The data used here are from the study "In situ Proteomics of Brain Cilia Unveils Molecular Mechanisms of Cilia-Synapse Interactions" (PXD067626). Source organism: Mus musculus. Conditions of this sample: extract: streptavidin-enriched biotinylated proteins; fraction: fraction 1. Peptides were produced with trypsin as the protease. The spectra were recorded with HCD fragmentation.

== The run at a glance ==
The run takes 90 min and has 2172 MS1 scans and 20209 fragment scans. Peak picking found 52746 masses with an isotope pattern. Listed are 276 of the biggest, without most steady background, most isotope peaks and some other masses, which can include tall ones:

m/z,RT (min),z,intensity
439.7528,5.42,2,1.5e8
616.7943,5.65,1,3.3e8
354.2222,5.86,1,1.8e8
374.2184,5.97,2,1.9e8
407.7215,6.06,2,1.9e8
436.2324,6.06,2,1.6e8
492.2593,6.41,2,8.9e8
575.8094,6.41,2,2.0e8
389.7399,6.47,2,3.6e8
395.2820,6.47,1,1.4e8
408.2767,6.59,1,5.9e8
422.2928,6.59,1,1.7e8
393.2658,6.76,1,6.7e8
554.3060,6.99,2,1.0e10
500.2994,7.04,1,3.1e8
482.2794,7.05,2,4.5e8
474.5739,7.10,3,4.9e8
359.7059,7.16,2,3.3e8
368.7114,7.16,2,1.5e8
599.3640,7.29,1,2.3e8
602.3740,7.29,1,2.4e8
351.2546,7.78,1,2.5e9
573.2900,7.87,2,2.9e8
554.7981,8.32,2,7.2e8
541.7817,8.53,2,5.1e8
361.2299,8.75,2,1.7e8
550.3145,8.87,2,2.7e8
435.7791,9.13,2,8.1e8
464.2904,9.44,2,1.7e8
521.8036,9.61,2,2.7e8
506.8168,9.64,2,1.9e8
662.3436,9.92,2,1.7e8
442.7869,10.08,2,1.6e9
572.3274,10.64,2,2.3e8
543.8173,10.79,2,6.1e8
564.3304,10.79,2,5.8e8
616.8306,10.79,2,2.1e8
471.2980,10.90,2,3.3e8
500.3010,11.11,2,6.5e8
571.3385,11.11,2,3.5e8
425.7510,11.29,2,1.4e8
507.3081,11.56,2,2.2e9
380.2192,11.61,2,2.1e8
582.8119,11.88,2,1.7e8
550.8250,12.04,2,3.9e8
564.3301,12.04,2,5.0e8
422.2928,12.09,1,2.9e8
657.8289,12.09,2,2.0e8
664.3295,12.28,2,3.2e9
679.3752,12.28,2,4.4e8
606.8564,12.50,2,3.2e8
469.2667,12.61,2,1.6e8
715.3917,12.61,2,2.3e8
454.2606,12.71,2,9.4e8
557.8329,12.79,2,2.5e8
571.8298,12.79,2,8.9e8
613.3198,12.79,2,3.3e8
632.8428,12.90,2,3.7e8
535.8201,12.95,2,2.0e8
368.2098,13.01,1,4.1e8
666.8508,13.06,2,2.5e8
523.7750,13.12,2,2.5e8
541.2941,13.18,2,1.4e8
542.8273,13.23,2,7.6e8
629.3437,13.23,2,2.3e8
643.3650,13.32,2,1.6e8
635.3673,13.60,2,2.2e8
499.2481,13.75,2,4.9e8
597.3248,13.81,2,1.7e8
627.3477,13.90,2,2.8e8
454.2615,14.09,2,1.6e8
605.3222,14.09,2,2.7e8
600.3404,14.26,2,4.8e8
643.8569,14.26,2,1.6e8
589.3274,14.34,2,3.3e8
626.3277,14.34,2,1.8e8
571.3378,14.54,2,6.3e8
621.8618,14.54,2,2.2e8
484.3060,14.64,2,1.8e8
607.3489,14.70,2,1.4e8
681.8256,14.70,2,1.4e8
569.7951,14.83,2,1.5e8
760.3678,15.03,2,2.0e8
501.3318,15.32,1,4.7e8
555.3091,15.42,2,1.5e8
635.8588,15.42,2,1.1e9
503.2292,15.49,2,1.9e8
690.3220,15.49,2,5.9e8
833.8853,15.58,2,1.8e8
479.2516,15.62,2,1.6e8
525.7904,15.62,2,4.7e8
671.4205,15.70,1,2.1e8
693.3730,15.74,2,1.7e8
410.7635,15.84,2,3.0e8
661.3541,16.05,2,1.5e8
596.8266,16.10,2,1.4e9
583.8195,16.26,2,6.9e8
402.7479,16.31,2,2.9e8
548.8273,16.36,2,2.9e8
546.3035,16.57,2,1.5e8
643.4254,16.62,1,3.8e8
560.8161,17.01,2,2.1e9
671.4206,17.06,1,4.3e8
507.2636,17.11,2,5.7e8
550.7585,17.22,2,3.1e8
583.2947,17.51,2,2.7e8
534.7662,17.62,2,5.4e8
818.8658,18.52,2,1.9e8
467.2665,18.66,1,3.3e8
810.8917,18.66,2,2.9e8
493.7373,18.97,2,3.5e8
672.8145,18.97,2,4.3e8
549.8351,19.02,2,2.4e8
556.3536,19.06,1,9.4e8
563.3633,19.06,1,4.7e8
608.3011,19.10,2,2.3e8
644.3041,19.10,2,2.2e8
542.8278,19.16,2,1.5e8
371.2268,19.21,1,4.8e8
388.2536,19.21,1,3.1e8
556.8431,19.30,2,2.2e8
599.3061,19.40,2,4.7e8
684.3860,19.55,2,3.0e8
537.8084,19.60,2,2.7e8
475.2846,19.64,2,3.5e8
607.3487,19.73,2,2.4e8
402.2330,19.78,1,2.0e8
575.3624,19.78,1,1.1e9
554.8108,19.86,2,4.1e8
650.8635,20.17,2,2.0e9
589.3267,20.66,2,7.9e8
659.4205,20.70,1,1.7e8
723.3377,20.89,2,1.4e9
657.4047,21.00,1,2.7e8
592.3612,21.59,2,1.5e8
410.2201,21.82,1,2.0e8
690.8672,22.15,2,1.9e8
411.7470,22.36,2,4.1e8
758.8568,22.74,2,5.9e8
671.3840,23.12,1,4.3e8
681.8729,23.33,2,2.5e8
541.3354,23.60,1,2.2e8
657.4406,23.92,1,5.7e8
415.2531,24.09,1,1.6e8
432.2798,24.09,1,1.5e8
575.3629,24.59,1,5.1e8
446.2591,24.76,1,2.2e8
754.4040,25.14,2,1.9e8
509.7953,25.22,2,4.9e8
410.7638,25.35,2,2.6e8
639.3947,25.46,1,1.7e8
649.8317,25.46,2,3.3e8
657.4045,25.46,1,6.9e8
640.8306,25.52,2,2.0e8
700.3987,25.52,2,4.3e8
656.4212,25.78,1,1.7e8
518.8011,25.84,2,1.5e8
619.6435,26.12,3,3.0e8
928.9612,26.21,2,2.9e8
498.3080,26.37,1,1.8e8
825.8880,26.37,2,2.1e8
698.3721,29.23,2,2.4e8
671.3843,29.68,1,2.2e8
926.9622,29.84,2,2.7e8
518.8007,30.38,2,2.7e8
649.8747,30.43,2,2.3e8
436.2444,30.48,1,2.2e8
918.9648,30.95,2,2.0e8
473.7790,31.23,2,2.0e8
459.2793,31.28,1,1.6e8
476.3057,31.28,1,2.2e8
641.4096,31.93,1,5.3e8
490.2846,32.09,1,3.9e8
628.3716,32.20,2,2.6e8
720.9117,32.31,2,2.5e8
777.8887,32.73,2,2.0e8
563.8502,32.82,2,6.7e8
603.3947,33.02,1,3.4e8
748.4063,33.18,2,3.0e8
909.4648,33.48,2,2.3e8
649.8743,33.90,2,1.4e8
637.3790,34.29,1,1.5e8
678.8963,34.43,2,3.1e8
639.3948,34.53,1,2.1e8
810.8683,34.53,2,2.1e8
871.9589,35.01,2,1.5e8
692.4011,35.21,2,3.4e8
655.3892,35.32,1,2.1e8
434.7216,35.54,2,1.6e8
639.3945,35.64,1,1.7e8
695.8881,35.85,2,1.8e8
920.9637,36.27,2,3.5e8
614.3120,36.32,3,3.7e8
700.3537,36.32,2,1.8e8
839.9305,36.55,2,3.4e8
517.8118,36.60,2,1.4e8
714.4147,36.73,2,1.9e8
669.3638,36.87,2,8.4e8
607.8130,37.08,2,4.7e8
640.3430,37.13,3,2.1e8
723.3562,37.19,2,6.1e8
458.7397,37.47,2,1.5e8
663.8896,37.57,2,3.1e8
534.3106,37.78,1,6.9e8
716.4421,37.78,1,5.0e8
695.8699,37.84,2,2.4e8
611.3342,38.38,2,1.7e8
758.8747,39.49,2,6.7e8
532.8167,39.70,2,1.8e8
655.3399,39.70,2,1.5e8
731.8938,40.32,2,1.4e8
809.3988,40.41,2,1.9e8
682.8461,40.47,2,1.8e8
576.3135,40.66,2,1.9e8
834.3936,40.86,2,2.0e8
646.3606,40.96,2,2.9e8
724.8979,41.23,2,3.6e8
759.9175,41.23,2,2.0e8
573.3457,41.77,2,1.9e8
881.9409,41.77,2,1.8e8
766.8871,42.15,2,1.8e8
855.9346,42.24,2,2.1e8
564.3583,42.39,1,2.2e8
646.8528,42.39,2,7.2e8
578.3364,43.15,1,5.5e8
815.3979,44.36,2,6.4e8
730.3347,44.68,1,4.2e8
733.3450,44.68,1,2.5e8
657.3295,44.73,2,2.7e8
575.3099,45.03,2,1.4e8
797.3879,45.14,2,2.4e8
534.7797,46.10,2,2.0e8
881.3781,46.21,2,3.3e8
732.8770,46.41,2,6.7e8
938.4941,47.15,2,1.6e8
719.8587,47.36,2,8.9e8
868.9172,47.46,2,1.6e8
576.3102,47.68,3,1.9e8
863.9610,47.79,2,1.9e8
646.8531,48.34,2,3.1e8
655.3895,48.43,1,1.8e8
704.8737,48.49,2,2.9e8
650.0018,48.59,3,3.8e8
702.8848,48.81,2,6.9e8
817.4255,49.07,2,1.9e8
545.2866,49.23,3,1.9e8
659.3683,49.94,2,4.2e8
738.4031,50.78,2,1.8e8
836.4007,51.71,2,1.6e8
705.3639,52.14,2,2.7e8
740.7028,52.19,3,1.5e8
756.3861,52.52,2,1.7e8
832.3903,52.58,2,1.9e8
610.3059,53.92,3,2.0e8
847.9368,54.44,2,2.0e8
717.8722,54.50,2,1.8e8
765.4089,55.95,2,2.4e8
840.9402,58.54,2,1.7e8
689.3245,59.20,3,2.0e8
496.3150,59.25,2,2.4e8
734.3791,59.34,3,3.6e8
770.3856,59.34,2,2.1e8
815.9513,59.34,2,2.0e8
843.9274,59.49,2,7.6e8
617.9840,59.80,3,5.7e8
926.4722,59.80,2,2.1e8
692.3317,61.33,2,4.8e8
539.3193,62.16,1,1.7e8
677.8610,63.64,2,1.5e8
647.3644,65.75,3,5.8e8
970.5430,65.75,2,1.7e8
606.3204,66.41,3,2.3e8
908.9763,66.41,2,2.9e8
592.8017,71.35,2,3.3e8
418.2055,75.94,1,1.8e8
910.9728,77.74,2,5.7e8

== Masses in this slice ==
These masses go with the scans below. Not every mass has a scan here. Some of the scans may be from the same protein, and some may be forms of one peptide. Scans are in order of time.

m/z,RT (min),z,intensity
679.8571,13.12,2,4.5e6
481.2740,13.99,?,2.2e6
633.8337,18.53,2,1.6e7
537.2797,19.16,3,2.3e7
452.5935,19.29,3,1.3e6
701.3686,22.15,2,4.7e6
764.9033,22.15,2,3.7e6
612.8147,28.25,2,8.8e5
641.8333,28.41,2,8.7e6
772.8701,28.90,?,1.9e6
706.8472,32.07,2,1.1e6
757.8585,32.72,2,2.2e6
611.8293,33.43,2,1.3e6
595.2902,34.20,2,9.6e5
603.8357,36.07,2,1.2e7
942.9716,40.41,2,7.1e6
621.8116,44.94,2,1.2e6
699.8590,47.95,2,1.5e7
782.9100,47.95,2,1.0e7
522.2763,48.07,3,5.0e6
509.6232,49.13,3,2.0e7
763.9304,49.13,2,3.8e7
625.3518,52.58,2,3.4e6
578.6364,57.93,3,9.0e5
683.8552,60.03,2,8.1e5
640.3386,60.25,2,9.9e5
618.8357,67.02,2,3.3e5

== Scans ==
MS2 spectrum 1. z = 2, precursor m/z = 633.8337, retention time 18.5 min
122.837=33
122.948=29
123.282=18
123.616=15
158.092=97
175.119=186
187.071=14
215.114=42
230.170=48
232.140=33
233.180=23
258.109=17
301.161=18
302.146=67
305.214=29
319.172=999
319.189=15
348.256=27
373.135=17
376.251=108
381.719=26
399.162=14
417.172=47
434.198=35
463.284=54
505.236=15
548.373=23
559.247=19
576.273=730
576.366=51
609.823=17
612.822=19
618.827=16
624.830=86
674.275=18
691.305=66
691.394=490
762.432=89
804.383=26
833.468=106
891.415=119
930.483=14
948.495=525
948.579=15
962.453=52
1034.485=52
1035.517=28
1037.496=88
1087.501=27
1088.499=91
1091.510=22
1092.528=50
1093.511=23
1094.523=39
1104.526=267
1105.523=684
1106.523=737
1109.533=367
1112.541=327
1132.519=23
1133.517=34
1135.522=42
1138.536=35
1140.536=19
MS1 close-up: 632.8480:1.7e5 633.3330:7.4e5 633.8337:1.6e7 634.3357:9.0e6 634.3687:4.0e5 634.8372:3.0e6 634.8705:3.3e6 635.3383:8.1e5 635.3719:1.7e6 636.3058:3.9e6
Candidate sequences:
1. [+304.2071]-ASLDAADSGR (99%)
Protein: Rap guanine nucleotide exchange factor 2 (Rapgef2, Q8CHG7)
Annotation: 158.092 [y1-NH3+]; 175.119 [y1+]; 187.071 [internal DA]; 215.114 [y2-NH3+]; 232.140 [y2+]; 258.109 [internal DAA]; 301.161 [y3-H2O+]; 302.146 [y3-NH3+]; 305.214 [tag ion]; 319.172 [y3+]; 348.256 [a1+]; 373.135 [internal DAAD]; 376.251 [b1+]; 417.172 [y4-NH3+]; 434.198 [y4+]; 463.284 [b2+]; 505.236 [y5+]; 548.373 [a3+]; 559.247 [y6-NH3+]; 576.273 [y6+]; 576.366 [b3+]; 624.830 [p-H2O++]; 674.275 [y7-NH3+]; 691.305 [y7+]; 691.394 [b4+]; 762.432 [b5+]; 804.383 [y8+]; 833.468 [b6+]; 891.415 [y9+]; 930.483 [b7-H2O+]; 948.495 [b7+]; 1035.517 [b8+]

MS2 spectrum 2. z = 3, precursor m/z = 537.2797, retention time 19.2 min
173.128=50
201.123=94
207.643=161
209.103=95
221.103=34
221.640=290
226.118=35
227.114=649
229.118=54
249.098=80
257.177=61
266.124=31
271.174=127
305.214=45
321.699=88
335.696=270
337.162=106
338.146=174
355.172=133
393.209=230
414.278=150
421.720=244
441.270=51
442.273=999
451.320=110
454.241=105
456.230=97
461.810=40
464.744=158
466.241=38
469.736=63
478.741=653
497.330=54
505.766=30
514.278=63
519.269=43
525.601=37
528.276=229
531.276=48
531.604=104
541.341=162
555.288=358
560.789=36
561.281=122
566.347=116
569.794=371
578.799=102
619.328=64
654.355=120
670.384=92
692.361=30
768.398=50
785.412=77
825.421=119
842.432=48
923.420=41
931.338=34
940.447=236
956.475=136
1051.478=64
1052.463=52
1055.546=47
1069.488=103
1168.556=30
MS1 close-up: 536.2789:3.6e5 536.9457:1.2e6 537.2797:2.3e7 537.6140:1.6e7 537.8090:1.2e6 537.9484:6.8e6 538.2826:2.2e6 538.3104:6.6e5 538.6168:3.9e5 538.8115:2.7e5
Candidate sequences:
1. [+304.2071]-HVEDGNVTVQHA (99%)
Protein: Rap1 GTPase-GDP dissociation stimulator 1 (Rap1gds1, E9Q912)
Annotation: 173.128 [internal VT-CO]; 201.123 [internal VT]; 209.103 [y2-H2O+]; 221.640 [b1++]; 227.114 [y2+]; 229.118 [internal VE]; 266.124 [internal QH]; 271.174 [b2++]; 305.214 [tag ion]; 335.696 [b3++]; 337.162 [y3-H2O+]; 338.146 [y3-NH3+]; 355.172 [y3+]; 393.209 [b4++]; 414.278 [a1+]; 421.720 [b5++]; 442.273 [b1+]; 454.241 [y4+]; 466.241 [internal TVQH]; 469.736 [b6-H2O++]; 478.741 [b6++]; 519.269 [b7-H2O++]; 528.276 [b7++]; 531.276 [p-H2O+++]; 531.604 [p-NH3+++]; 541.341 [b2+]; 555.288 [y5+]; 569.794 [b8-H2O++]; 578.799 [b8++]; 619.328 [b9-H2O++]; 654.355 [y6+]; 670.384 [b3+]; 692.361 [b10++]; 768.398 [y7+]; 785.412 [b4+]; 825.421 [y8+]; 842.432 [b5+]; 923.420 [y9-NH3+]; 940.447 [y9+]; 956.475 [b6+]; 1051.478 [y10-H2O+]; 1052.463 [y10-NH3+]; 1055.546 [b7+]; 1069.488 [y10+]; 1168.556 [y11+]

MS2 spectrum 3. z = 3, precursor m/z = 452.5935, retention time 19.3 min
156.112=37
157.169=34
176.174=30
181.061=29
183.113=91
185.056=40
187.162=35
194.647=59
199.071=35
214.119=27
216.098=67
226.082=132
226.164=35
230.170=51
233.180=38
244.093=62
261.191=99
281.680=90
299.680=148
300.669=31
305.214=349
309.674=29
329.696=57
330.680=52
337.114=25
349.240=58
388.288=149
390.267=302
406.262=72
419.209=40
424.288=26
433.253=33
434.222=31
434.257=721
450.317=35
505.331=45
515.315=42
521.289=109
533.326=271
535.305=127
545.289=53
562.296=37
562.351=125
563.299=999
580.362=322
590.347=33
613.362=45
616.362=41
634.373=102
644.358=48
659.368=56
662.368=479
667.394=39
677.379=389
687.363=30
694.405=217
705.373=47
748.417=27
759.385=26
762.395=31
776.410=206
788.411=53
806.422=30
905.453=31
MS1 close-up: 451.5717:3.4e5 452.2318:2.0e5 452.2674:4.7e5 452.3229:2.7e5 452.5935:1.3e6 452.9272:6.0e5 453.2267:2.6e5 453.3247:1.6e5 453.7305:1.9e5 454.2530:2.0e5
Candidate sequences:
1. [+304.2071]-TDPASEK[+304.2071] (90%)
Protein: Rap1 GTPase-GDP dissociation stimulator 1 (Rap1gds1, E9Q912)
Annotation: 226.164 [y1++]; 281.680 [y2-H2O++]; 305.214 [tag ion]; 406.262 [b1+]; 521.289 [b2+]; 562.351 [y2-H2O+]; 580.362 [y2+]; 590.347 [a3+]; 667.394 [y3+]; 748.417 [a5+]; 776.410 [b5+]; 905.453 [b6+]

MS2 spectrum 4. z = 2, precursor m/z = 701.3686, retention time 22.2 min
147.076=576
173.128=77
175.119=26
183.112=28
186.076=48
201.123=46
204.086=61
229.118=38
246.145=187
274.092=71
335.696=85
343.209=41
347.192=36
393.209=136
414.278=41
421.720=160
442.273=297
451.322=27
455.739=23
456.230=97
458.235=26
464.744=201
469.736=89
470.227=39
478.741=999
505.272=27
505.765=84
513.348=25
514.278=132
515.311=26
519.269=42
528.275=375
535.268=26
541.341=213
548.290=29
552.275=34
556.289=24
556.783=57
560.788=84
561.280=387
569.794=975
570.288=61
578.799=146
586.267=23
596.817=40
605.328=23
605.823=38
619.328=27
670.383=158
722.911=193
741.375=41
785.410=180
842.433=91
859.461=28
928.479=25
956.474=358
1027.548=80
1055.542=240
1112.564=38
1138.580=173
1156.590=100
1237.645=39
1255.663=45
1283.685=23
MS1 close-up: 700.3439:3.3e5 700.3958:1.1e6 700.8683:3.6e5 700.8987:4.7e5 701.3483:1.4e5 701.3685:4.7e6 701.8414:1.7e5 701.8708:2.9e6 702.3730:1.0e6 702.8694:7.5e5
Against scan 2, this peptide measures about 208.09 Da lighter. Recurring here: that scan's b4+, b5+, b5++, b6+, b6++, b7+, b7++ and b8++. Moved by the same mass: that scan's y3+ to 147.076 (y1+ here), y4+ to 246.145 (y2+ here), y5+ to 347.192 (y3+ here).
Candidate sequences:
1. [+304.2071]-HVEDGNVTVQ (99%)
Protein: Rap1 GTPase-GDP dissociation stimulator 1 (Rap1gds1, E9Q912)
Annotation: 147.076 [y1+]; 173.128 [internal VT-CO]; 183.112 [internal VT-H2O]; 201.123 [internal VT]; 229.118 [y2-NH3+]; 246.145 [y2+]; 347.192 [y3+]; 414.278 [a1+]; 421.720 [b5++]; 442.273 [b1+]; 469.736 [b6-H2O++]; 470.227 [b6-NH3++]; 478.741 [b6++]; 513.348 [a2+]; 519.269 [b7-H2O++]; 528.275 [b7++]; 541.341 [b2+]; 569.794 [b8-H2O++]; 570.288 [b8-NH3++]; 578.799 [b8++]; 619.328 [b9-H2O++]; 670.383 [b3+]; 785.410 [b4+]; 842.433 [b5+]; 928.479 [a6+]; 956.474 [b6+]; 1027.548 [a7+]; 1055.542 [b7+]; 1138.580 [b8-H2O+]; 1156.590 [b8+]; 1237.645 [b9-H2O+]; 1255.663 [b9+]

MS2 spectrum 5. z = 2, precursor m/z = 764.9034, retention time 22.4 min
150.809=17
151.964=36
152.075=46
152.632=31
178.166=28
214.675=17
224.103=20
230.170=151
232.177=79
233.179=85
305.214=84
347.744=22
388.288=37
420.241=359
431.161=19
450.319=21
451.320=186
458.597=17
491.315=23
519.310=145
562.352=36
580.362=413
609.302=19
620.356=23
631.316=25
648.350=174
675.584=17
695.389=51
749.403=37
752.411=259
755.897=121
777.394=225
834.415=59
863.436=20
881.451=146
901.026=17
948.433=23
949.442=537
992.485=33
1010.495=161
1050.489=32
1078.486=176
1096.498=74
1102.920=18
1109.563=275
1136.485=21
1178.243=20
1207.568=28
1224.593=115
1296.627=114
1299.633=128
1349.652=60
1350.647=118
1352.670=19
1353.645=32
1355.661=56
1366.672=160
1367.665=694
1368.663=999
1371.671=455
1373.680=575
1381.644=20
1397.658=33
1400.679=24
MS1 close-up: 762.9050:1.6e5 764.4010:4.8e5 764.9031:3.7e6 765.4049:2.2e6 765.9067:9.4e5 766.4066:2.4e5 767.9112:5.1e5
Candidate sequences:
1. [+304.2071]-DVEEGDEK[+304.2071] (99%)
Protein: Ribosome maturation protein SBDS (Sbds, P70122)
Annotation: 305.214 [tag ion]; 420.241 [b1+]; 451.320 [y1+]; 491.315 [a2+]; 519.310 [b2+]; 562.352 [y2-H2O+]; 580.362 [y2+]; 620.356 [a3+]; 648.350 [b3+]; 695.389 [y3+]; 749.403 [a4+]; 752.411 [y4+]; 755.897 [p-H2O++]; 777.394 [b4+]; 834.415 [b5+]; 863.436 [y5-H2O+]; 881.451 [y5+]; 949.442 [b6+]; 992.485 [y6-H2O+]; 1010.495 [y6+]; 1050.489 [a7+]; 1078.486 [b7+]; 1109.563 [y7+]

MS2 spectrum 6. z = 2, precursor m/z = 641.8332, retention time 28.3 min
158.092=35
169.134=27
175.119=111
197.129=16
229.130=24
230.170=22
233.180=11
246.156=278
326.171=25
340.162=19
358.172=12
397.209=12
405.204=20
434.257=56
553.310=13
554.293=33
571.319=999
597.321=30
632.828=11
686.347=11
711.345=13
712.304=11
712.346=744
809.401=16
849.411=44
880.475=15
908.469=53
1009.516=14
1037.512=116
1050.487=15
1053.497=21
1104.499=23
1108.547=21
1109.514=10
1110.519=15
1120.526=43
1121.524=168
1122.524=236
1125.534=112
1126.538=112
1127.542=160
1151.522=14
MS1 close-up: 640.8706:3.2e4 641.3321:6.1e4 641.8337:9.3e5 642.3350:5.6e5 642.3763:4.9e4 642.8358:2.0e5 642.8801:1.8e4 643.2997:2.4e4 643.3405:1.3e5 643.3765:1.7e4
Candidate sequences:
1. [+304.2071]-EYDPVEAR (99%)
Protein: Microtubule-associated protein RP/EB family member 2 (Mapre2, Q8R001)
Annotation: 158.092 [y1-NH3+]; 169.134 [internal PV-CO]; 175.119 [y1+]; 197.129 [internal PV]; 229.130 [y2-NH3+]; 246.156 [y2+]; 326.171 [internal PVE]; 358.172 [y3-NH3+]; 397.209 [internal PVEA]; 434.257 [b1+]; 553.310 [y5-H2O+]; 554.293 [y5-NH3+]; 571.319 [y5+]; 597.321 [b2+]; 632.828 [p-H2O++]; 686.347 [y6+]; 712.346 [b3+]; 809.401 [b4+]; 849.411 [y7+]; 880.475 [a5+]; 908.469 [b5+]; 1009.516 [a6+]; 1037.512 [b6+]; 1108.547 [b7+]

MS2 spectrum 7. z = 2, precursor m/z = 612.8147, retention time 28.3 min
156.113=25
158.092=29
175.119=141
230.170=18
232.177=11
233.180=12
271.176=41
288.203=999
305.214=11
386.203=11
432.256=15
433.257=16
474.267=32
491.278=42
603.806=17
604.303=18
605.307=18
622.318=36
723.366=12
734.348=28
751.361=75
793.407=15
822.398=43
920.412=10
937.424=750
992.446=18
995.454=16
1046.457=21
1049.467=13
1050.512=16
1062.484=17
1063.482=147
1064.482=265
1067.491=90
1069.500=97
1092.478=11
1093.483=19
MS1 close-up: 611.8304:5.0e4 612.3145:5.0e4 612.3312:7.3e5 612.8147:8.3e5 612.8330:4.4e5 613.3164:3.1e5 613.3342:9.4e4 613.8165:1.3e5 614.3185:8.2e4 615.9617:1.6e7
Candidate sequences:
1. [+304.2071]-GEMEADIR (99%)
Protein: MAGUK p55 subfamily member 2 (Mpp2, Q9WV34)
Annotation: 158.092 [y1-NH3+]; 175.119 [y1+]; 271.176 [y2-NH3+]; 288.203 [y2+]; 305.214 [tag ion]; 386.203 [y3-NH3+]; 474.267 [y4+]; 491.278 [b2+]; 603.806 [p-H2O++]; 604.303 [p-NH3++]; 622.318 [b3+]; 723.366 [a4+]; 734.348 [y6+]; 751.361 [b4+]; 822.398 [b5+]; 937.424 [b6+]; 1050.512 [b7+]

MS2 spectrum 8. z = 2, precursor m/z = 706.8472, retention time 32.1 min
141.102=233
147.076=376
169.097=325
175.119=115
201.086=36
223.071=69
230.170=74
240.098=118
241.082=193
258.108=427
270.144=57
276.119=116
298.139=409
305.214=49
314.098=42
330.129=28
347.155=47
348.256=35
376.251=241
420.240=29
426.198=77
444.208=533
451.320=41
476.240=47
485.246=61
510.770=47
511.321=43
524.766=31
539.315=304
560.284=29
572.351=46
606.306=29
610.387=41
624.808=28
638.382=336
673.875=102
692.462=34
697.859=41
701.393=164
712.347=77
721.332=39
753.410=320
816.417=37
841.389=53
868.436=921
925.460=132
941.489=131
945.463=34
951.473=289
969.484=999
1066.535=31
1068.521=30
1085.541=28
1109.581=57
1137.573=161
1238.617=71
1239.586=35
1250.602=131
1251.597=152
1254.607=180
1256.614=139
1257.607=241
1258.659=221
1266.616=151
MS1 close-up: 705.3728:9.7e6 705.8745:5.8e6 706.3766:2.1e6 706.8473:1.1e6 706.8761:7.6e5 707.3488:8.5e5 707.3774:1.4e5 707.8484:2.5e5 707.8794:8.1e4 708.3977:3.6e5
Candidate sequences:
1. [+304.2071]-AYVDDTPAEQ (99%)
Protein: Bifunctional glutamate/proline--tRNA ligase (Eprs1, Q8CGC7)
Annotation: 141.102 [internal PA-CO]; 147.076 [y1+]; 169.097 [internal PA]; 201.086 [internal AE]; 258.108 [y2-H2O+]; 270.144 [internal TPA]; 276.119 [y2+]; 298.139 [internal PAE]; 305.214 [tag ion]; 330.129 [y3-NH3+]; 347.155 [y3+]; 348.256 [a1+]; 376.251 [b1+]; 426.198 [y4-H2O+]; 444.208 [y4+]; 511.321 [a2+]; 539.315 [b2+]; 610.387 [a3+]; 638.382 [b3+]; 753.410 [b4+]; 868.436 [b5+]; 941.489 [a6+]; 951.473 [b6-H2O+]; 969.484 [b6+]; 1066.535 [b7+]; 1109.581 [a8+]; 1137.573 [b8+]; 1238.617 [a9+]; 1266.616 [b9+]

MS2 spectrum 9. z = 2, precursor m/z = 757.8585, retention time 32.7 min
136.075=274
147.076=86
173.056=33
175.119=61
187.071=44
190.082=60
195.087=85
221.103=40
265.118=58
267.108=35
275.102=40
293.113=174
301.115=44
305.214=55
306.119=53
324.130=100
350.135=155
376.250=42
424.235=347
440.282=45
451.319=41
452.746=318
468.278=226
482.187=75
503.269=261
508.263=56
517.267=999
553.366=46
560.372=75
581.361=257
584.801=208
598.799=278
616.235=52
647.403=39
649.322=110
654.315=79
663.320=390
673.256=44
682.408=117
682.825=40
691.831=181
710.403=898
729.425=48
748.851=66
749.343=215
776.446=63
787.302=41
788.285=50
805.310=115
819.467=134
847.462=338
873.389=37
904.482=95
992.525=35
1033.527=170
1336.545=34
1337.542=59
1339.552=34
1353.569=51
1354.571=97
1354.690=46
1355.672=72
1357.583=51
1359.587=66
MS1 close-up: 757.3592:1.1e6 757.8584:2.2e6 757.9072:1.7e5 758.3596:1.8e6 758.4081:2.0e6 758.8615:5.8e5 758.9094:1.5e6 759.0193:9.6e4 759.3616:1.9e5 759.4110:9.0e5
Candidate sequences:
1. [+304.2071]-YLEHGEYEGN (99%)
Protein: MAGUK p55 subfamily member 2 (Mpp2, Q9WV34) (or a close relative)
Annotation: 136.075 [Imm-Y]; 173.056 [y2-NH3+]; 187.071 [internal GE]; 190.082 [y2+]; 195.087 [internal HG]; 265.118 [internal EY-CO]; 267.108 [internal EH]; 275.102 [internal EY-H2O]; 293.113 [internal EY]; 301.115 [y3-H2O+]; 305.214 [tag ion]; 306.119 [internal EHG-H2O]; 324.130 [internal EHG]; 350.135 [internal GEY]; 440.282 [a1+]; 452.746 [b5++]; 468.278 [b1+]; 482.187 [y4+]; 508.263 [b6-H2O++]; 517.267 [b6++]; 553.366 [a2+]; 581.361 [b2+]; 598.799 [b7++]; 654.315 [b8-H2O++]; 663.320 [b8++]; 682.408 [a3+]; 682.825 [b9-H2O++]; 691.831 [b9++]; 710.403 [b3+]; 748.851 [p-H2O++]; 749.343 [p-NH3++]; 787.302 [y7-H2O+]; 788.285 [y7-NH3+]; 805.310 [y7+]; 819.467 [a4+]; 847.462 [b4+]; 904.482 [b5+]; 1033.527 [b6+]

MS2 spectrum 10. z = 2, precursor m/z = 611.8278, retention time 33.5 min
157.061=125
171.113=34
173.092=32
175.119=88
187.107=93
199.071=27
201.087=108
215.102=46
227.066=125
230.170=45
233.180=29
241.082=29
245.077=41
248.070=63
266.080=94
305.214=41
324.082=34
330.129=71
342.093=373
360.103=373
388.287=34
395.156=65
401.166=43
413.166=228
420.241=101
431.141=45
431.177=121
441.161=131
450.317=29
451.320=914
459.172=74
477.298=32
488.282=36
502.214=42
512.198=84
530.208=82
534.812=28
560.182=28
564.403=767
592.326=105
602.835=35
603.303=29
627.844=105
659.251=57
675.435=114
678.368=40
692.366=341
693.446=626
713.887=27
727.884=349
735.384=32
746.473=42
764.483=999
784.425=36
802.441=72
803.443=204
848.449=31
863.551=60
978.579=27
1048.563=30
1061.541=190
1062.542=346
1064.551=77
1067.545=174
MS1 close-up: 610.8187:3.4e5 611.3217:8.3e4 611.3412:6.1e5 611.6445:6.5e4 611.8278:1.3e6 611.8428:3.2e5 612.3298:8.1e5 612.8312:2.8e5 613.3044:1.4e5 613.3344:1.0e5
Candidate sequences:
1. EDDVAELK[+304.2071] (99%)
Protein: Rap1 GTPase-GDP dissociation stimulator 1 (Rap1gds1, E9Q912)
Annotation: 171.113 [internal VA]; 173.092 [internal AE-CO]; 187.107 [internal DV-CO]; 201.087 [internal AE]; 215.102 [internal DV]; 227.066 [b2-H2O+]; 245.077 [b2+]; 305.214 [tag ion]; 330.129 [internal DDV]; 342.093 [b3-H2O+]; 360.103 [b3+]; 401.166 [internal DDVA]; 431.177 [a4+]; 441.161 [b4-H2O+]; 451.320 [y1+]; 459.172 [b4+]; 502.214 [a5+]; 512.198 [b5-H2O+]; 530.208 [b5+]; 564.403 [y2+]; 659.251 [b6+]; 675.435 [y3-H2O+]; 693.446 [y3+]; 746.473 [y4-H2O+]; 764.483 [y4+]; 863.551 [y5+]; 978.579 [y6+]

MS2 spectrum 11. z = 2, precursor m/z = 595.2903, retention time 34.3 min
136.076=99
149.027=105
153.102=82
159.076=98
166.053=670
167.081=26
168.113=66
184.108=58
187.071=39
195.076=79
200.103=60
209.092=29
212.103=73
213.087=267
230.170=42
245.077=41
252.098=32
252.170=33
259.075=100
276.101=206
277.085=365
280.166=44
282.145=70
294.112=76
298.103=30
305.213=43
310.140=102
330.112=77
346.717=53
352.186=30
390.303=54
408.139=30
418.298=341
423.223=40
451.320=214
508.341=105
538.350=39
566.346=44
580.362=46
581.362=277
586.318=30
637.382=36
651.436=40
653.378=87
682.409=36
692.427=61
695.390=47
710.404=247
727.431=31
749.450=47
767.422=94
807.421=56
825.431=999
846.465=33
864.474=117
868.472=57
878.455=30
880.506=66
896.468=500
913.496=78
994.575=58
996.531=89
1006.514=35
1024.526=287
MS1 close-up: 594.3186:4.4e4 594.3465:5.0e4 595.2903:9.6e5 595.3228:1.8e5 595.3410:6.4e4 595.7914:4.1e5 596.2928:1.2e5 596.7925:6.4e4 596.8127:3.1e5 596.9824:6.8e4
Candidate sequences:
1. [+304.2071]-LYEDAQM[+15.9949] (99%)
Protein: Rap guanine nucleotide exchange factor 2 (Rapgef2, Q8CHG7)
Annotation: 136.076 [Imm-Y]; 159.076 [internal DA-CO]; 166.053 [y1+]; 187.071 [internal DA]; 200.103 [internal AQ]; 245.077 [internal ED]; 276.101 [y2-H2O+]; 277.085 [y2-NH3+]; 294.112 [y2+]; 305.213 [tag ion]; 390.303 [a1+]; 408.139 [internal YED]; 418.298 [b1+]; 581.362 [b2+]; 682.409 [a3+]; 710.404 [b3+]; 807.421 [b4-H2O+]; 825.431 [b4+]; 868.472 [a5+]; 878.455 [b5-H2O+]; 896.468 [b5+]; 996.531 [a6+]; 1006.514 [b6-H2O+]; 1024.526 [b6+]

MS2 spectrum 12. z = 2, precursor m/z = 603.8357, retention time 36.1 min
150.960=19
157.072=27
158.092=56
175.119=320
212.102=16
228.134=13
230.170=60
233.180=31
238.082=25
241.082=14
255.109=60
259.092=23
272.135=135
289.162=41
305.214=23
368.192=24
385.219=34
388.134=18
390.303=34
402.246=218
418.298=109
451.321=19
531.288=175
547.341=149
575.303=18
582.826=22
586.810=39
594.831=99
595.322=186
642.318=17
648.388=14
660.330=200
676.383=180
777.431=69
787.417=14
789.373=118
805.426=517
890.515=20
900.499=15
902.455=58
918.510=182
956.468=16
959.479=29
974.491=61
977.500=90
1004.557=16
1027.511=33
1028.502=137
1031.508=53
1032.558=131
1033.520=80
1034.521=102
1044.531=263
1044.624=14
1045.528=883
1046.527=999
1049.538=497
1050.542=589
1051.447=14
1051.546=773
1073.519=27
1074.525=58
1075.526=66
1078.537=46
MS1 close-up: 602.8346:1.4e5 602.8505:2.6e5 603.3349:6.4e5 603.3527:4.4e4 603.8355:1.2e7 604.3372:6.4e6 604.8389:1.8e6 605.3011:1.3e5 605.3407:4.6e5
Candidate sequences:
1. [+304.2071]-LEEEINR (99%)
Protein: Receptor-type tyrosine-protein phosphatase alpha (Ptpra, P18052)
Annotation: 158.092 [y1-NH3+]; 175.119 [y1+]; 272.135 [y2-NH3+]; 289.162 [y2+]; 305.214 [tag ion]; 385.219 [y3-NH3+]; 388.134 [internal EEE]; 390.303 [a1+]; 402.246 [y3+]; 418.298 [b1+]; 531.288 [y4+]; 547.341 [b2+]; 594.831 [p-H2O++]; 595.322 [p-NH3++]; 642.318 [y5-H2O+]; 648.388 [a3+]; 660.330 [y5+]; 676.383 [b3+]; 777.431 [a4+]; 787.417 [b4-H2O+]; 789.373 [y6+]; 805.426 [b4+]; 890.515 [a5+]; 900.499 [b5-H2O+]; 918.510 [b5+]; 1004.557 [a6+]; 1032.558 [b6+]

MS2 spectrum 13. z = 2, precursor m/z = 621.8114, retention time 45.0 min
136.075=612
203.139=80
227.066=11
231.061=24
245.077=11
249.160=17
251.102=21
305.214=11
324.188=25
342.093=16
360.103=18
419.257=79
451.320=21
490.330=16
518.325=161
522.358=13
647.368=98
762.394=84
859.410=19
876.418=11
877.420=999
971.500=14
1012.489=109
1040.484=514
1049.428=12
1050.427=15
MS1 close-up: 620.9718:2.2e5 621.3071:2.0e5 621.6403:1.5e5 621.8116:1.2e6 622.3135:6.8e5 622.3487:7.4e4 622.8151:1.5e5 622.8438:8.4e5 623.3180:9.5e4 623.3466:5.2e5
Candidate sequences:
1. [+304.2071]-NVEDDYIA (99%)
Protein: DnaJ homolog subfamily B member 12 (Dnajb12, Q9QYI4)
Annotation: 136.075 [Imm-Y]; 203.139 [y2+]; 227.066 [internal ED-H2O]; 231.061 [internal DD]; 245.077 [internal ED]; 305.214 [tag ion]; 342.093 [internal EDD-H2O]; 360.103 [internal EDD]; 419.257 [b1+]; 490.330 [a2+]; 518.325 [b2+]; 647.368 [b3+]; 762.394 [b4+]; 859.410 [b5-H2O+]; 877.420 [b5+]; 1012.489 [a6+]; 1040.484 [b6+]

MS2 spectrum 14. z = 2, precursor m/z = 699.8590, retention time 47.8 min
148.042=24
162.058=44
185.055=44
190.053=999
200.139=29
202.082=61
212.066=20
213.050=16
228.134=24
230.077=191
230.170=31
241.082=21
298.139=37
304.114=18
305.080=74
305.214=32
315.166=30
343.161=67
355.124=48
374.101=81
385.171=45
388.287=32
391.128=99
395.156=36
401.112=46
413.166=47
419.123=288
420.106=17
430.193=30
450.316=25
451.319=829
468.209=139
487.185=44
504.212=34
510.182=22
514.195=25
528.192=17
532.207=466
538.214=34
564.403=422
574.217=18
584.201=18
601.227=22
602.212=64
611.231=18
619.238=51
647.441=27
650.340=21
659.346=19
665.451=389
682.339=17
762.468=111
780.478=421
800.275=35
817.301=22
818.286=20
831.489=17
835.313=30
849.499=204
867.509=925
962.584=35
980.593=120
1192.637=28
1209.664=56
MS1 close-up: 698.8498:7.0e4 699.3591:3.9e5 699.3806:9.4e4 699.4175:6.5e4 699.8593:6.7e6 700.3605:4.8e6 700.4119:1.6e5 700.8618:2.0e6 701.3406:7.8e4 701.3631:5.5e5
Candidate sequences:
1. [+42.0106]-M[+15.9949]DNLSDTLK[+304.2071] (99%)
Protein: Rap1 GTPase-GDP dissociation stimulator 1 (Rap1gds1, E9Q912)
Annotation: 162.058 [a1+]; 190.053 [b1+]; 200.139 [internal NL-CO]; 202.082 [internal DN-CO]; 228.134 [internal NL]; 230.077 [internal DN]; 241.082 [b2-CH4SO+]; 304.114 [internal SDT]; 305.080 [b2+]; 305.214 [tag ion]; 315.166 [internal NLS]; 343.161 [internal DNL]; 355.124 [b3-CH4SO+]; 391.128 [a3+]; 401.112 [b3-H2O+]; 419.123 [b3+]; 430.193 [internal DNLS]; 451.319 [y1+]; 468.209 [b4-CH4SO+]; 504.212 [a4+]; 514.195 [b4-H2O+]; 532.207 [b4+]; 564.403 [y2+]; 601.227 [b5-H2O+]; 602.212 [b5-NH3+]; 619.238 [b5+]; 647.441 [y3-H2O+]; 665.451 [y3+]; 762.468 [y4-H2O+]; 780.478 [y4+]; 817.301 [b7-H2O+]; 818.286 [b7-NH3+]; 835.313 [b7+]; 849.499 [y5-H2O+]; 867.509 [y5+]; 962.584 [y6-H2O+]; 980.593 [y6+]; 1192.637 [y8-NH3+]; 1209.664 [y8+]

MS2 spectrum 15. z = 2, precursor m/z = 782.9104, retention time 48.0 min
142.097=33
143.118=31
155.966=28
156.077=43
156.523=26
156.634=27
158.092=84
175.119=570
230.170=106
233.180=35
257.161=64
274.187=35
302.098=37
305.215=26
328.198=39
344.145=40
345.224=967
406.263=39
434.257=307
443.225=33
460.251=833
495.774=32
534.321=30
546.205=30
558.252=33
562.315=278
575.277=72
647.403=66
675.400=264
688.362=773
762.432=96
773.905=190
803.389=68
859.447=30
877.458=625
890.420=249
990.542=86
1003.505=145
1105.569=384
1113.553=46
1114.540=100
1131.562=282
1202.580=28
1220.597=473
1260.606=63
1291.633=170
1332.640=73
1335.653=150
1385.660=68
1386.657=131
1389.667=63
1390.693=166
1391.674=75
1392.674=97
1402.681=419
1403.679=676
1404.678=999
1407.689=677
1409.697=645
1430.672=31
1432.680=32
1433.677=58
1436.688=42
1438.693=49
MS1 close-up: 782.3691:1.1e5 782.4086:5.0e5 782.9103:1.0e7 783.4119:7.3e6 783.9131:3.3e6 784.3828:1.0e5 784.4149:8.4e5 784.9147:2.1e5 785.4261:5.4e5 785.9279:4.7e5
Candidate sequences:
1. [+304.2071]-EQISDIDDAVR (99%)
Protein: Activated RNA polymerase II transcriptional coactivator p15 (Sub1, P11031)
Annotation: 158.092 [y1-NH3+]; 175.119 [y1+]; 257.161 [y2-NH3+]; 274.187 [y2+]; 302.098 [internal DDA]; 305.215 [tag ion]; 328.198 [y3-NH3+]; 344.145 [internal DID]; 345.224 [y3+]; 406.263 [a1+]; 434.257 [b1+]; 443.225 [y4-NH3+]; 460.251 [y4+]; 534.321 [a2+]; 558.252 [y5-NH3+]; 562.315 [b2+]; 575.277 [y5+]; 647.403 [a3+]; 675.400 [b3+]; 688.362 [y6+]; 762.432 [b4+]; 773.905 [p-H2O++]; 803.389 [y7+]; 859.447 [b5-H2O+]; 877.458 [b5+]; 890.420 [y8+]; 990.542 [b6+]; 1003.505 [y9+]; 1105.569 [b7+]; 1113.553 [y10-H2O+]; 1114.540 [y10-NH3+]; 1131.562 [y10+]; 1202.580 [b8-H2O+]; 1220.597 [b8+]; 1291.633 [b9+]; 1390.693 [b10+]

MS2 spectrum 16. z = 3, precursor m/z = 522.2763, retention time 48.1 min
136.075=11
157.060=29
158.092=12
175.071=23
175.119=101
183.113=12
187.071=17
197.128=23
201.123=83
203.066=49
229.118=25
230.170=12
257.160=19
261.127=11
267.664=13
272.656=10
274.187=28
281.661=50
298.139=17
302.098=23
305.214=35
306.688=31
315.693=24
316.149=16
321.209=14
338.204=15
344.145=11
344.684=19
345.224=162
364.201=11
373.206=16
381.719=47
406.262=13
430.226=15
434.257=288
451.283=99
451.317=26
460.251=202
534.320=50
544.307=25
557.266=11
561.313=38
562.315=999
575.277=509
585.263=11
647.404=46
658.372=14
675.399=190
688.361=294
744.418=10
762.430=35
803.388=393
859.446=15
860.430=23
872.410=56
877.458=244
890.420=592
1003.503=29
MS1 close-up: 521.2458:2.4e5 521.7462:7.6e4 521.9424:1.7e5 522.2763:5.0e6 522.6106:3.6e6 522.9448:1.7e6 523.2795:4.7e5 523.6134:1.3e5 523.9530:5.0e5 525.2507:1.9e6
The same neutral mass as scan 15, at another charge and at about the same time. Recurring here: scan 15's y2+, y3+, y4+, y5+, y6+, y7+, y8+ and y9+.
Candidate sequences:
1. [+304.2071]-EQISDIDDAVR (99%)
Protein: Activated RNA polymerase II transcriptional coactivator p15 (Sub1, P11031)
Annotation: 158.092 [y1-NH3+]; 175.071 [internal SD-CO]; 175.119 [y1+]; 183.113 [internal IS-H2O]; 187.071 [internal DA]; 201.123 [internal IS]; 203.066 [internal SD]; 229.118 [internal DI]; 257.160 [y2-NH3+]; 274.187 [y2+]; 298.139 [internal ISD-H2O]; 302.098 [internal DDA]; 305.214 [tag ion]; 316.149 [internal ISD]; 344.145 [internal DID]; 344.684 [y6++]; 345.224 [y3+]; 406.262 [a1+]; 434.257 [b1+]; 460.251 [y4+]; 534.320 [a2+]; 544.307 [b2-H2O+]; 557.266 [y5-H2O+]; 562.315 [b2+]; 575.277 [y5+]; 647.404 [a3+]; 658.372 [b3-NH3+]; 675.399 [b3+]; 688.361 [y6+]; 744.418 [b4-H2O+]; 762.430 [b4+]; 803.388 [y7+]; 859.446 [b5-H2O+]; 860.430 [b5-NH3+]; 872.410 [y8-H2O+]; 877.458 [b5+]; 890.420 [y8+]; 1003.503 [y9+]

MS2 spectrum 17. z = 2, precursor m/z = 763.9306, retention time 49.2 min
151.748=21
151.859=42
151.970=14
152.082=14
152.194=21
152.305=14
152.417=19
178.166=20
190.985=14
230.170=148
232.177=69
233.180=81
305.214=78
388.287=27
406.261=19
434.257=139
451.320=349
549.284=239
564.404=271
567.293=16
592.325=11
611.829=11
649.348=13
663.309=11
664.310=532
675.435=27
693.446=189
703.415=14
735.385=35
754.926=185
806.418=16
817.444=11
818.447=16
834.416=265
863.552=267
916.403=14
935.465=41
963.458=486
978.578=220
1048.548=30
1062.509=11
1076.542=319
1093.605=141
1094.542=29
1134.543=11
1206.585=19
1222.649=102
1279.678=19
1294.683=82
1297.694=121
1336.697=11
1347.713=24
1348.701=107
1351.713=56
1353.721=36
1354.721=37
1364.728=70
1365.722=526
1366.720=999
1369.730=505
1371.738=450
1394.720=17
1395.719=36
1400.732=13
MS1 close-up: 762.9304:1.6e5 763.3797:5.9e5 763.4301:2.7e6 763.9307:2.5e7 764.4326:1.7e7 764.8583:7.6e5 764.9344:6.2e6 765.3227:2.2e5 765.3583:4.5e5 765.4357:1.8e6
Compared with scan 10, the neutral mass is about 304.21 Da heavier. The peaks in common include scan 10's y1+, y2+, y3+, y5+ and y6+. Moved by the same mass: that scan's b2+ to 549.284, b3+ to 664.310, b5+ to 834.416, b6+ to 963.458.
Candidate sequences:
1. [+304.2071]-EDDVAELK[+304.2071] (99%)
Protein: Rap1 GTPase-GDP dissociation stimulator 1 (Rap1gds1, E9Q912)
Annotation: 305.214 [tag ion]; 406.261 [a1+]; 434.257 [b1+]; 451.320 [y1+]; 549.284 [b2+]; 564.404 [y2+]; 664.310 [b3+]; 675.435 [y3-H2O+]; 693.446 [y3+]; 754.926 [p-H2O++]; 806.418 [a5+]; 834.416 [b5+]; 863.552 [y5+]; 935.465 [a6+]; 963.458 [b6+]; 978.578 [y6+]; 1048.548 [a7+]; 1076.542 [b7+]; 1093.605 [y7+]

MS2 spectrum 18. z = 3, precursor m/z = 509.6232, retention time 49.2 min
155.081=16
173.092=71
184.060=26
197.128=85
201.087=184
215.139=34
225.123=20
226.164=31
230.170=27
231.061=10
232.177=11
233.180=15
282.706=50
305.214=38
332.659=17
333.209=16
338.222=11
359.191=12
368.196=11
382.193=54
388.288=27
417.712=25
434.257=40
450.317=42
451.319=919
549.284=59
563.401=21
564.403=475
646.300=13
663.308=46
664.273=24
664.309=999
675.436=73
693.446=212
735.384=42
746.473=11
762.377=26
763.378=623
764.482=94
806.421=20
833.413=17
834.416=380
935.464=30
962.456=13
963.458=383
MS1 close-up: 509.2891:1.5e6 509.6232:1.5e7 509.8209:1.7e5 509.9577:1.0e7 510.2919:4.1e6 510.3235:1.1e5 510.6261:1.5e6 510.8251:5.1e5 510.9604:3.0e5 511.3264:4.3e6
The same neutral mass as scan 17, at another charge and at about the same time. The peaks in common include scan 17's b1+, b2+, b3+, b5+, b6+, y1+, y2+ and y3+.
Candidate sequences:
1. [+304.2071]-EDDVAELK[+304.2071] (99%)
Protein: Rap1 GTPase-GDP dissociation stimulator 1 (Rap1gds1, E9Q912)
Annotation: 173.092 [internal AE-CO]; 201.087 [internal AE]; 226.164 [y1++]; 231.061 [internal DD]; 282.706 [y2++]; 305.214 [tag ion]; 338.222 [y3-H2O++]; 434.257 [b1+]; 451.319 [y1+]; 549.284 [b2+]; 564.403 [y2+]; 646.300 [b3-H2O+]; 664.309 [b3+]; 675.436 [y3-H2O+]; 693.446 [y3+]; 735.384 [a4+]; 746.473 [y4-H2O+]; 763.378 [b4+]; 764.482 [y4+]; 806.421 [a5+]; 834.416 [b5+]; 935.464 [a6+]; 963.458 [b6+]

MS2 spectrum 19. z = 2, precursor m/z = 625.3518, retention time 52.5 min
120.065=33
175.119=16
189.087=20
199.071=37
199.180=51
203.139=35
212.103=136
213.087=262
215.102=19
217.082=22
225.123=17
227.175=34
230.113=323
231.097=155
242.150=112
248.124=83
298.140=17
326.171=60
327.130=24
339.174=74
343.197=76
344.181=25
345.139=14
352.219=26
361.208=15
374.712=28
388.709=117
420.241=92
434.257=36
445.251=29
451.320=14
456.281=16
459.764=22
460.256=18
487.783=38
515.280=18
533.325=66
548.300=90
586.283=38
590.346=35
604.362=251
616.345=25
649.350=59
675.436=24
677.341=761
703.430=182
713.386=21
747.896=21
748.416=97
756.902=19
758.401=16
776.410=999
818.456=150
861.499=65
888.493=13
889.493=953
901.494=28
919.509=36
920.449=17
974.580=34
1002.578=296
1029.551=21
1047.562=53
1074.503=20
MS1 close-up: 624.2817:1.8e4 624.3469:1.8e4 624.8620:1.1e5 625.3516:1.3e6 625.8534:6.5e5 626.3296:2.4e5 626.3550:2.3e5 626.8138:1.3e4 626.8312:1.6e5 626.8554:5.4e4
Candidate sequences:
1. [+304.2071]-DQEVLLQT (99%)
Protein: Rap1 GTPase-GDP dissociation stimulator 1 (Rap1gds1, E9Q912)
Annotation: 120.065 [y1+]; 199.180 [internal LL-CO]; 227.175 [internal LL]; 230.113 [y2-H2O+]; 231.097 [y2-NH3+]; 242.150 [internal LQ]; 248.124 [y2+]; 343.197 [y3-H2O+]; 344.181 [y3-NH3+]; 361.208 [y3+]; 420.241 [b1+]; 456.281 [y4-H2O+]; 548.300 [b2+]; 616.345 [p-H2O++]; 649.350 [a3+]; 677.341 [b3+]; 748.416 [a4+]; 758.401 [b4-H2O+]; 776.410 [b4+]; 861.499 [a5+]; 889.493 [b5+]; 974.580 [a6+]; 1002.578 [b6+]

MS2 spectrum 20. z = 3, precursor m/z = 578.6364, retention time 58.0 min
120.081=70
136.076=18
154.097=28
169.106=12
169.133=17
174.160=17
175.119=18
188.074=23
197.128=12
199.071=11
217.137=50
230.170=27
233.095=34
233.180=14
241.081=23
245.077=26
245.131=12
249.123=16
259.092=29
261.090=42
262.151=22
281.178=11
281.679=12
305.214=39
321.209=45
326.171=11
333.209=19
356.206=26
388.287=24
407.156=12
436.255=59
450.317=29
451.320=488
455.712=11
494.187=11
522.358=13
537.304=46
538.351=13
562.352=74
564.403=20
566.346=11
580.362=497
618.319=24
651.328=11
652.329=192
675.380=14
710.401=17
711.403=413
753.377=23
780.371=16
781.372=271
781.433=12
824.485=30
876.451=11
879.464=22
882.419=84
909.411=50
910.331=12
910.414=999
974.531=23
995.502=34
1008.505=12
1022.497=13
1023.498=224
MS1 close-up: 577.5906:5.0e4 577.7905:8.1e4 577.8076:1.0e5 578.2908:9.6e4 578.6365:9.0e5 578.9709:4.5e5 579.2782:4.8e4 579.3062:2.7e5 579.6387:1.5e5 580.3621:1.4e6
Candidate sequences:
1. [+304.2071]-MTDEEIMEK[+304.2071] (99%)
Protein: Serine/threonine-protein kinase PAK 2 (Pak2, Q8CIN4)
Annotation: 217.137 [internal IM-CO]; 233.095 [internal ME-CO]; 241.081 [internal EE-H2O]; 245.077 [internal DE]; 245.131 [internal IM]; 259.092 [internal EE]; 261.090 [internal ME]; 281.679 [y2-H2O++]; 305.214 [tag ion]; 356.206 [y3++]; 436.255 [b1+]; 451.320 [y1+]; 537.304 [b2+]; 562.352 [y2-H2O+]; 580.362 [y2+]; 652.329 [b3+]; 711.403 [y3+]; 753.377 [a4+]; 781.372 [b4+]; 824.485 [y4+]; 882.419 [a5+]; 910.414 [b5+]; 995.502 [a6+]; 1023.498 [b6+]

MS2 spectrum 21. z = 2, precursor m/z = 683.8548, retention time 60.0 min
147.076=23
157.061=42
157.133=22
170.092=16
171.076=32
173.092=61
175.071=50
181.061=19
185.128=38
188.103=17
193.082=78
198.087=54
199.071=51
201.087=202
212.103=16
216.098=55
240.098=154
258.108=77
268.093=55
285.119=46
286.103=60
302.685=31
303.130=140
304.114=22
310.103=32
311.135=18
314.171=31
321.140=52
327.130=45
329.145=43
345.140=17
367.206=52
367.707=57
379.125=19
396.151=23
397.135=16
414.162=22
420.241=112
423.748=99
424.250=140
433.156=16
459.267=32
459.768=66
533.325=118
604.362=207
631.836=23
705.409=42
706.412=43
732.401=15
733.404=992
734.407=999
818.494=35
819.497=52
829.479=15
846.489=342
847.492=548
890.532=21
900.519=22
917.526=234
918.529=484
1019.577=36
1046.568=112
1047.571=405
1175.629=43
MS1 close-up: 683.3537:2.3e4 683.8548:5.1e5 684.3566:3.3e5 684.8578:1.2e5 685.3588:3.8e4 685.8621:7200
Candidate sequences:
1. [+304.2071]-DLAELAEQSS (99%)
Protein: MAGUK p55 subfamily member 2 (Mpp2, Q9WV34)
Annotation: 175.071 [y2-H2O+]; 193.082 [y2+]; 303.130 [y3-H2O+]; 304.114 [y3-NH3+]; 311.135 [internal AEQ-H2O]; 314.171 [internal LAE]; 321.140 [y3+]; 327.130 [internal EQS-H2O]; 329.145 [internal AEQ]; 345.140 [internal EQS]; 420.241 [b1+]; 433.156 [y4-NH3+]; 533.325 [b2+]; 604.362 [b3+]; 705.409 [a4+]; 733.404 [b4+]; 818.494 [a5+]; 846.489 [b5+]; 917.526 [b6+]; 1046.568 [b7+]

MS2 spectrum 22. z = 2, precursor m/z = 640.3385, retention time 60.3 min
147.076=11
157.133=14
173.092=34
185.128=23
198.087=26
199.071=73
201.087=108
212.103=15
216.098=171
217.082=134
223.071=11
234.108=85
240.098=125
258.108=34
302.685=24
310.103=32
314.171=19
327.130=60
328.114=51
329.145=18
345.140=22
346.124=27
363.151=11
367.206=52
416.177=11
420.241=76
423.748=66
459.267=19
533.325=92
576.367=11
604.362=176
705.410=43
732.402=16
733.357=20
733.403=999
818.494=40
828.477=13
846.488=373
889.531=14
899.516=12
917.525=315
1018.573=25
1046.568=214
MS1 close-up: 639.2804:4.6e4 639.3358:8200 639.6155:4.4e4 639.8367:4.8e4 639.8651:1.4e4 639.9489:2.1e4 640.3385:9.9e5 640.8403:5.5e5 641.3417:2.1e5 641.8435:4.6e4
Compared with scan 21, this peptide measures about 87.03 Da lighter. The peaks in common include that scan's b1+, b2+, b3+, b4+, b5+, b6+ and b7+. Shifted by that mass: scan 21's y3+ to 234.108 (y2+ here).
Candidate sequences:
1. [+304.2071]-DLAELAEQS (99%)
Protein: MAGUK p55 subfamily member 2 (Mpp2, Q9WV34)
Annotation: 157.133 [internal LA-CO]; 173.092 [internal AE-CO]; 185.128 [internal LA]; 201.087 [internal AE]; 216.098 [y2-H2O+]; 217.082 [y2-NH3+]; 234.108 [y2+]; 240.098 [internal EQ-H2O]; 258.108 [internal EQ]; 314.171 [internal LAE]; 329.145 [internal AEQ]; 345.140 [y3-H2O+]; 346.124 [y3-NH3+]; 363.151 [y3+]; 416.177 [y4-H2O+]; 420.241 [b1+]; 533.325 [b2+]; 576.367 [a3+]; 604.362 [b3+]; 705.410 [a4+]; 733.403 [b4+]; 818.494 [a5+]; 828.477 [b5-H2O+]; 846.488 [b5+]; 889.531 [a6+]; 899.516 [b6-H2O+]; 917.525 [b6+]; 1018.573 [a7+]; 1046.568 [b7+]

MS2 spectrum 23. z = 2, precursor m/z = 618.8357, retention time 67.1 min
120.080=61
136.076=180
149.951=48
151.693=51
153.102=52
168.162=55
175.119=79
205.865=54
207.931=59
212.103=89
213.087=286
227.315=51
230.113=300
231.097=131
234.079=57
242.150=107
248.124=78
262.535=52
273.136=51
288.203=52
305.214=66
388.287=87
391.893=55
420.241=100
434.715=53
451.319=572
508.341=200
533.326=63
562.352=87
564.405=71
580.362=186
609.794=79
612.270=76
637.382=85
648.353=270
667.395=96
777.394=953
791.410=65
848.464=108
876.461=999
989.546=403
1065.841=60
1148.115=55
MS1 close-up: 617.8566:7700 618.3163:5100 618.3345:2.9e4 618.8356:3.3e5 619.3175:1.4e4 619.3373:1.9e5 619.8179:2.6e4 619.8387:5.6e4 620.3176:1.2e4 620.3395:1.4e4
Candidate sequences:
1. [+304.2071]-DLDEVLQT (99%)
Protein: Ribosome maturation protein SBDS (Sbds, P70122)
Annotation: 230.113 [y2-H2O+]; 231.097 [y2-NH3+]; 242.150 [internal LQ]; 248.124 [y2+]; 305.214 [tag ion]; 420.241 [b1+]; 533.326 [b2+]; 648.353 [b3+]; 777.394 [b4+]; 848.464 [a5+]; 876.461 [b5+]; 989.546 [b6+]

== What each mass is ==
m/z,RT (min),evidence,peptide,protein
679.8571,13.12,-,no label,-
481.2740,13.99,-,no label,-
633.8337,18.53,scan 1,[+304.2071]-ASLDAADSGR,Rapgef2
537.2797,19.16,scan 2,[+304.2071]-HVEDGNVTVQHA,Rap1gds1
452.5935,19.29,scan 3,[+304.2071]-TDPASEK[+304.2071],Rap1gds1
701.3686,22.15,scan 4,[+304.2071]-HVEDGNVTVQ,Rap1gds1
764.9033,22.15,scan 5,[+304.2071]-DVEEGDEK[+304.2071],Sbds
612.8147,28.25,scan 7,[+304.2071]-GEMEADIR,Mpp2
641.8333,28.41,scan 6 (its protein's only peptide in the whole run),[+304.2071]-EYDPVEAR,Mapre2 (rests on one peptide)
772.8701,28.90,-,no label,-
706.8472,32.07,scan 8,[+304.2071]-AYVDDTPAEQ,Eprs1
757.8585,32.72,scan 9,[+304.2071]-YLEHGEYEGN,Mpp2 (or a close relative)
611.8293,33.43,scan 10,EDDVAELK[+304.2071],Rap1gds1
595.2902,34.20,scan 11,[+304.2071]-LYEDAQM[+15.9949],Rapgef2
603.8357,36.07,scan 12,[+304.2071]-LEEEINR,Ptpra
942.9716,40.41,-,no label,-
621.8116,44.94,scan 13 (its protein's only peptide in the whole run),[+304.2071]-NVEDDYIA,Dnajb12 (rests on one peptide)
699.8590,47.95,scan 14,[+42.0106]-M[+15.9949]DNLSDTLK[+304.2071],Rap1gds1
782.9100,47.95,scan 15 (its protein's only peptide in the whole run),[+304.2071]-EQISDIDDAVR,Sub1 (rests on one peptide)
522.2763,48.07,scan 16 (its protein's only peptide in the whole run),[+304.2071]-EQISDIDDAVR,Sub1 (rests on one peptide)
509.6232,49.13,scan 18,[+304.2071]-EDDVAELK[+304.2071],Rap1gds1
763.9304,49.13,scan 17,[+304.2071]-EDDVAELK[+304.2071],Rap1gds1
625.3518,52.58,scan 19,[+304.2071]-DQEVLLQT,Rap1gds1
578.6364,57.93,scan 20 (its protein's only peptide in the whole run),[+304.2071]-MTDEEIMEK[+304.2071],Pak2 (rests on one peptide)
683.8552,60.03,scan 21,[+304.2071]-DLAELAEQSS,Mpp2
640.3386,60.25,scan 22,[+304.2071]-DLAELAEQS,Mpp2
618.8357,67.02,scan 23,[+304.2071]-DLDEVLQT,Sbds

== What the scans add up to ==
- Scans 1 and 11: 2 peptides of Rap guanine nucleotide exchange factor 2 (Rapgef2, Q8CHG7). These scans cover residues 967-973 and 1236-1245 of its 1496 residues.
- Scans 2, 3, 4, 10, 14, 17, 18 and 19: 6 peptides of Rap1 GTPase-GDP dissociation stimulator 1 (Rap1gds1, E9Q912). These scans cover residues 1-9, 102-109, 147-153, 283-290 and 369-380 of its 607 residues.
- Scans 5 and 23: 2 peptides of Ribosome maturation protein SBDS (Sbds, P70122). These scans cover residues 46-53 and 241-248 of its 250 residues.
- Scans 7, 9, 21 and 22: 4 peptides of MAGUK p55 subfamily member 2 (Mpp2, Q9WV34). These scans cover residues 77-86, 405-412 and 416-425 of its 552 residues. 1 of the peptides could also come from a close relative.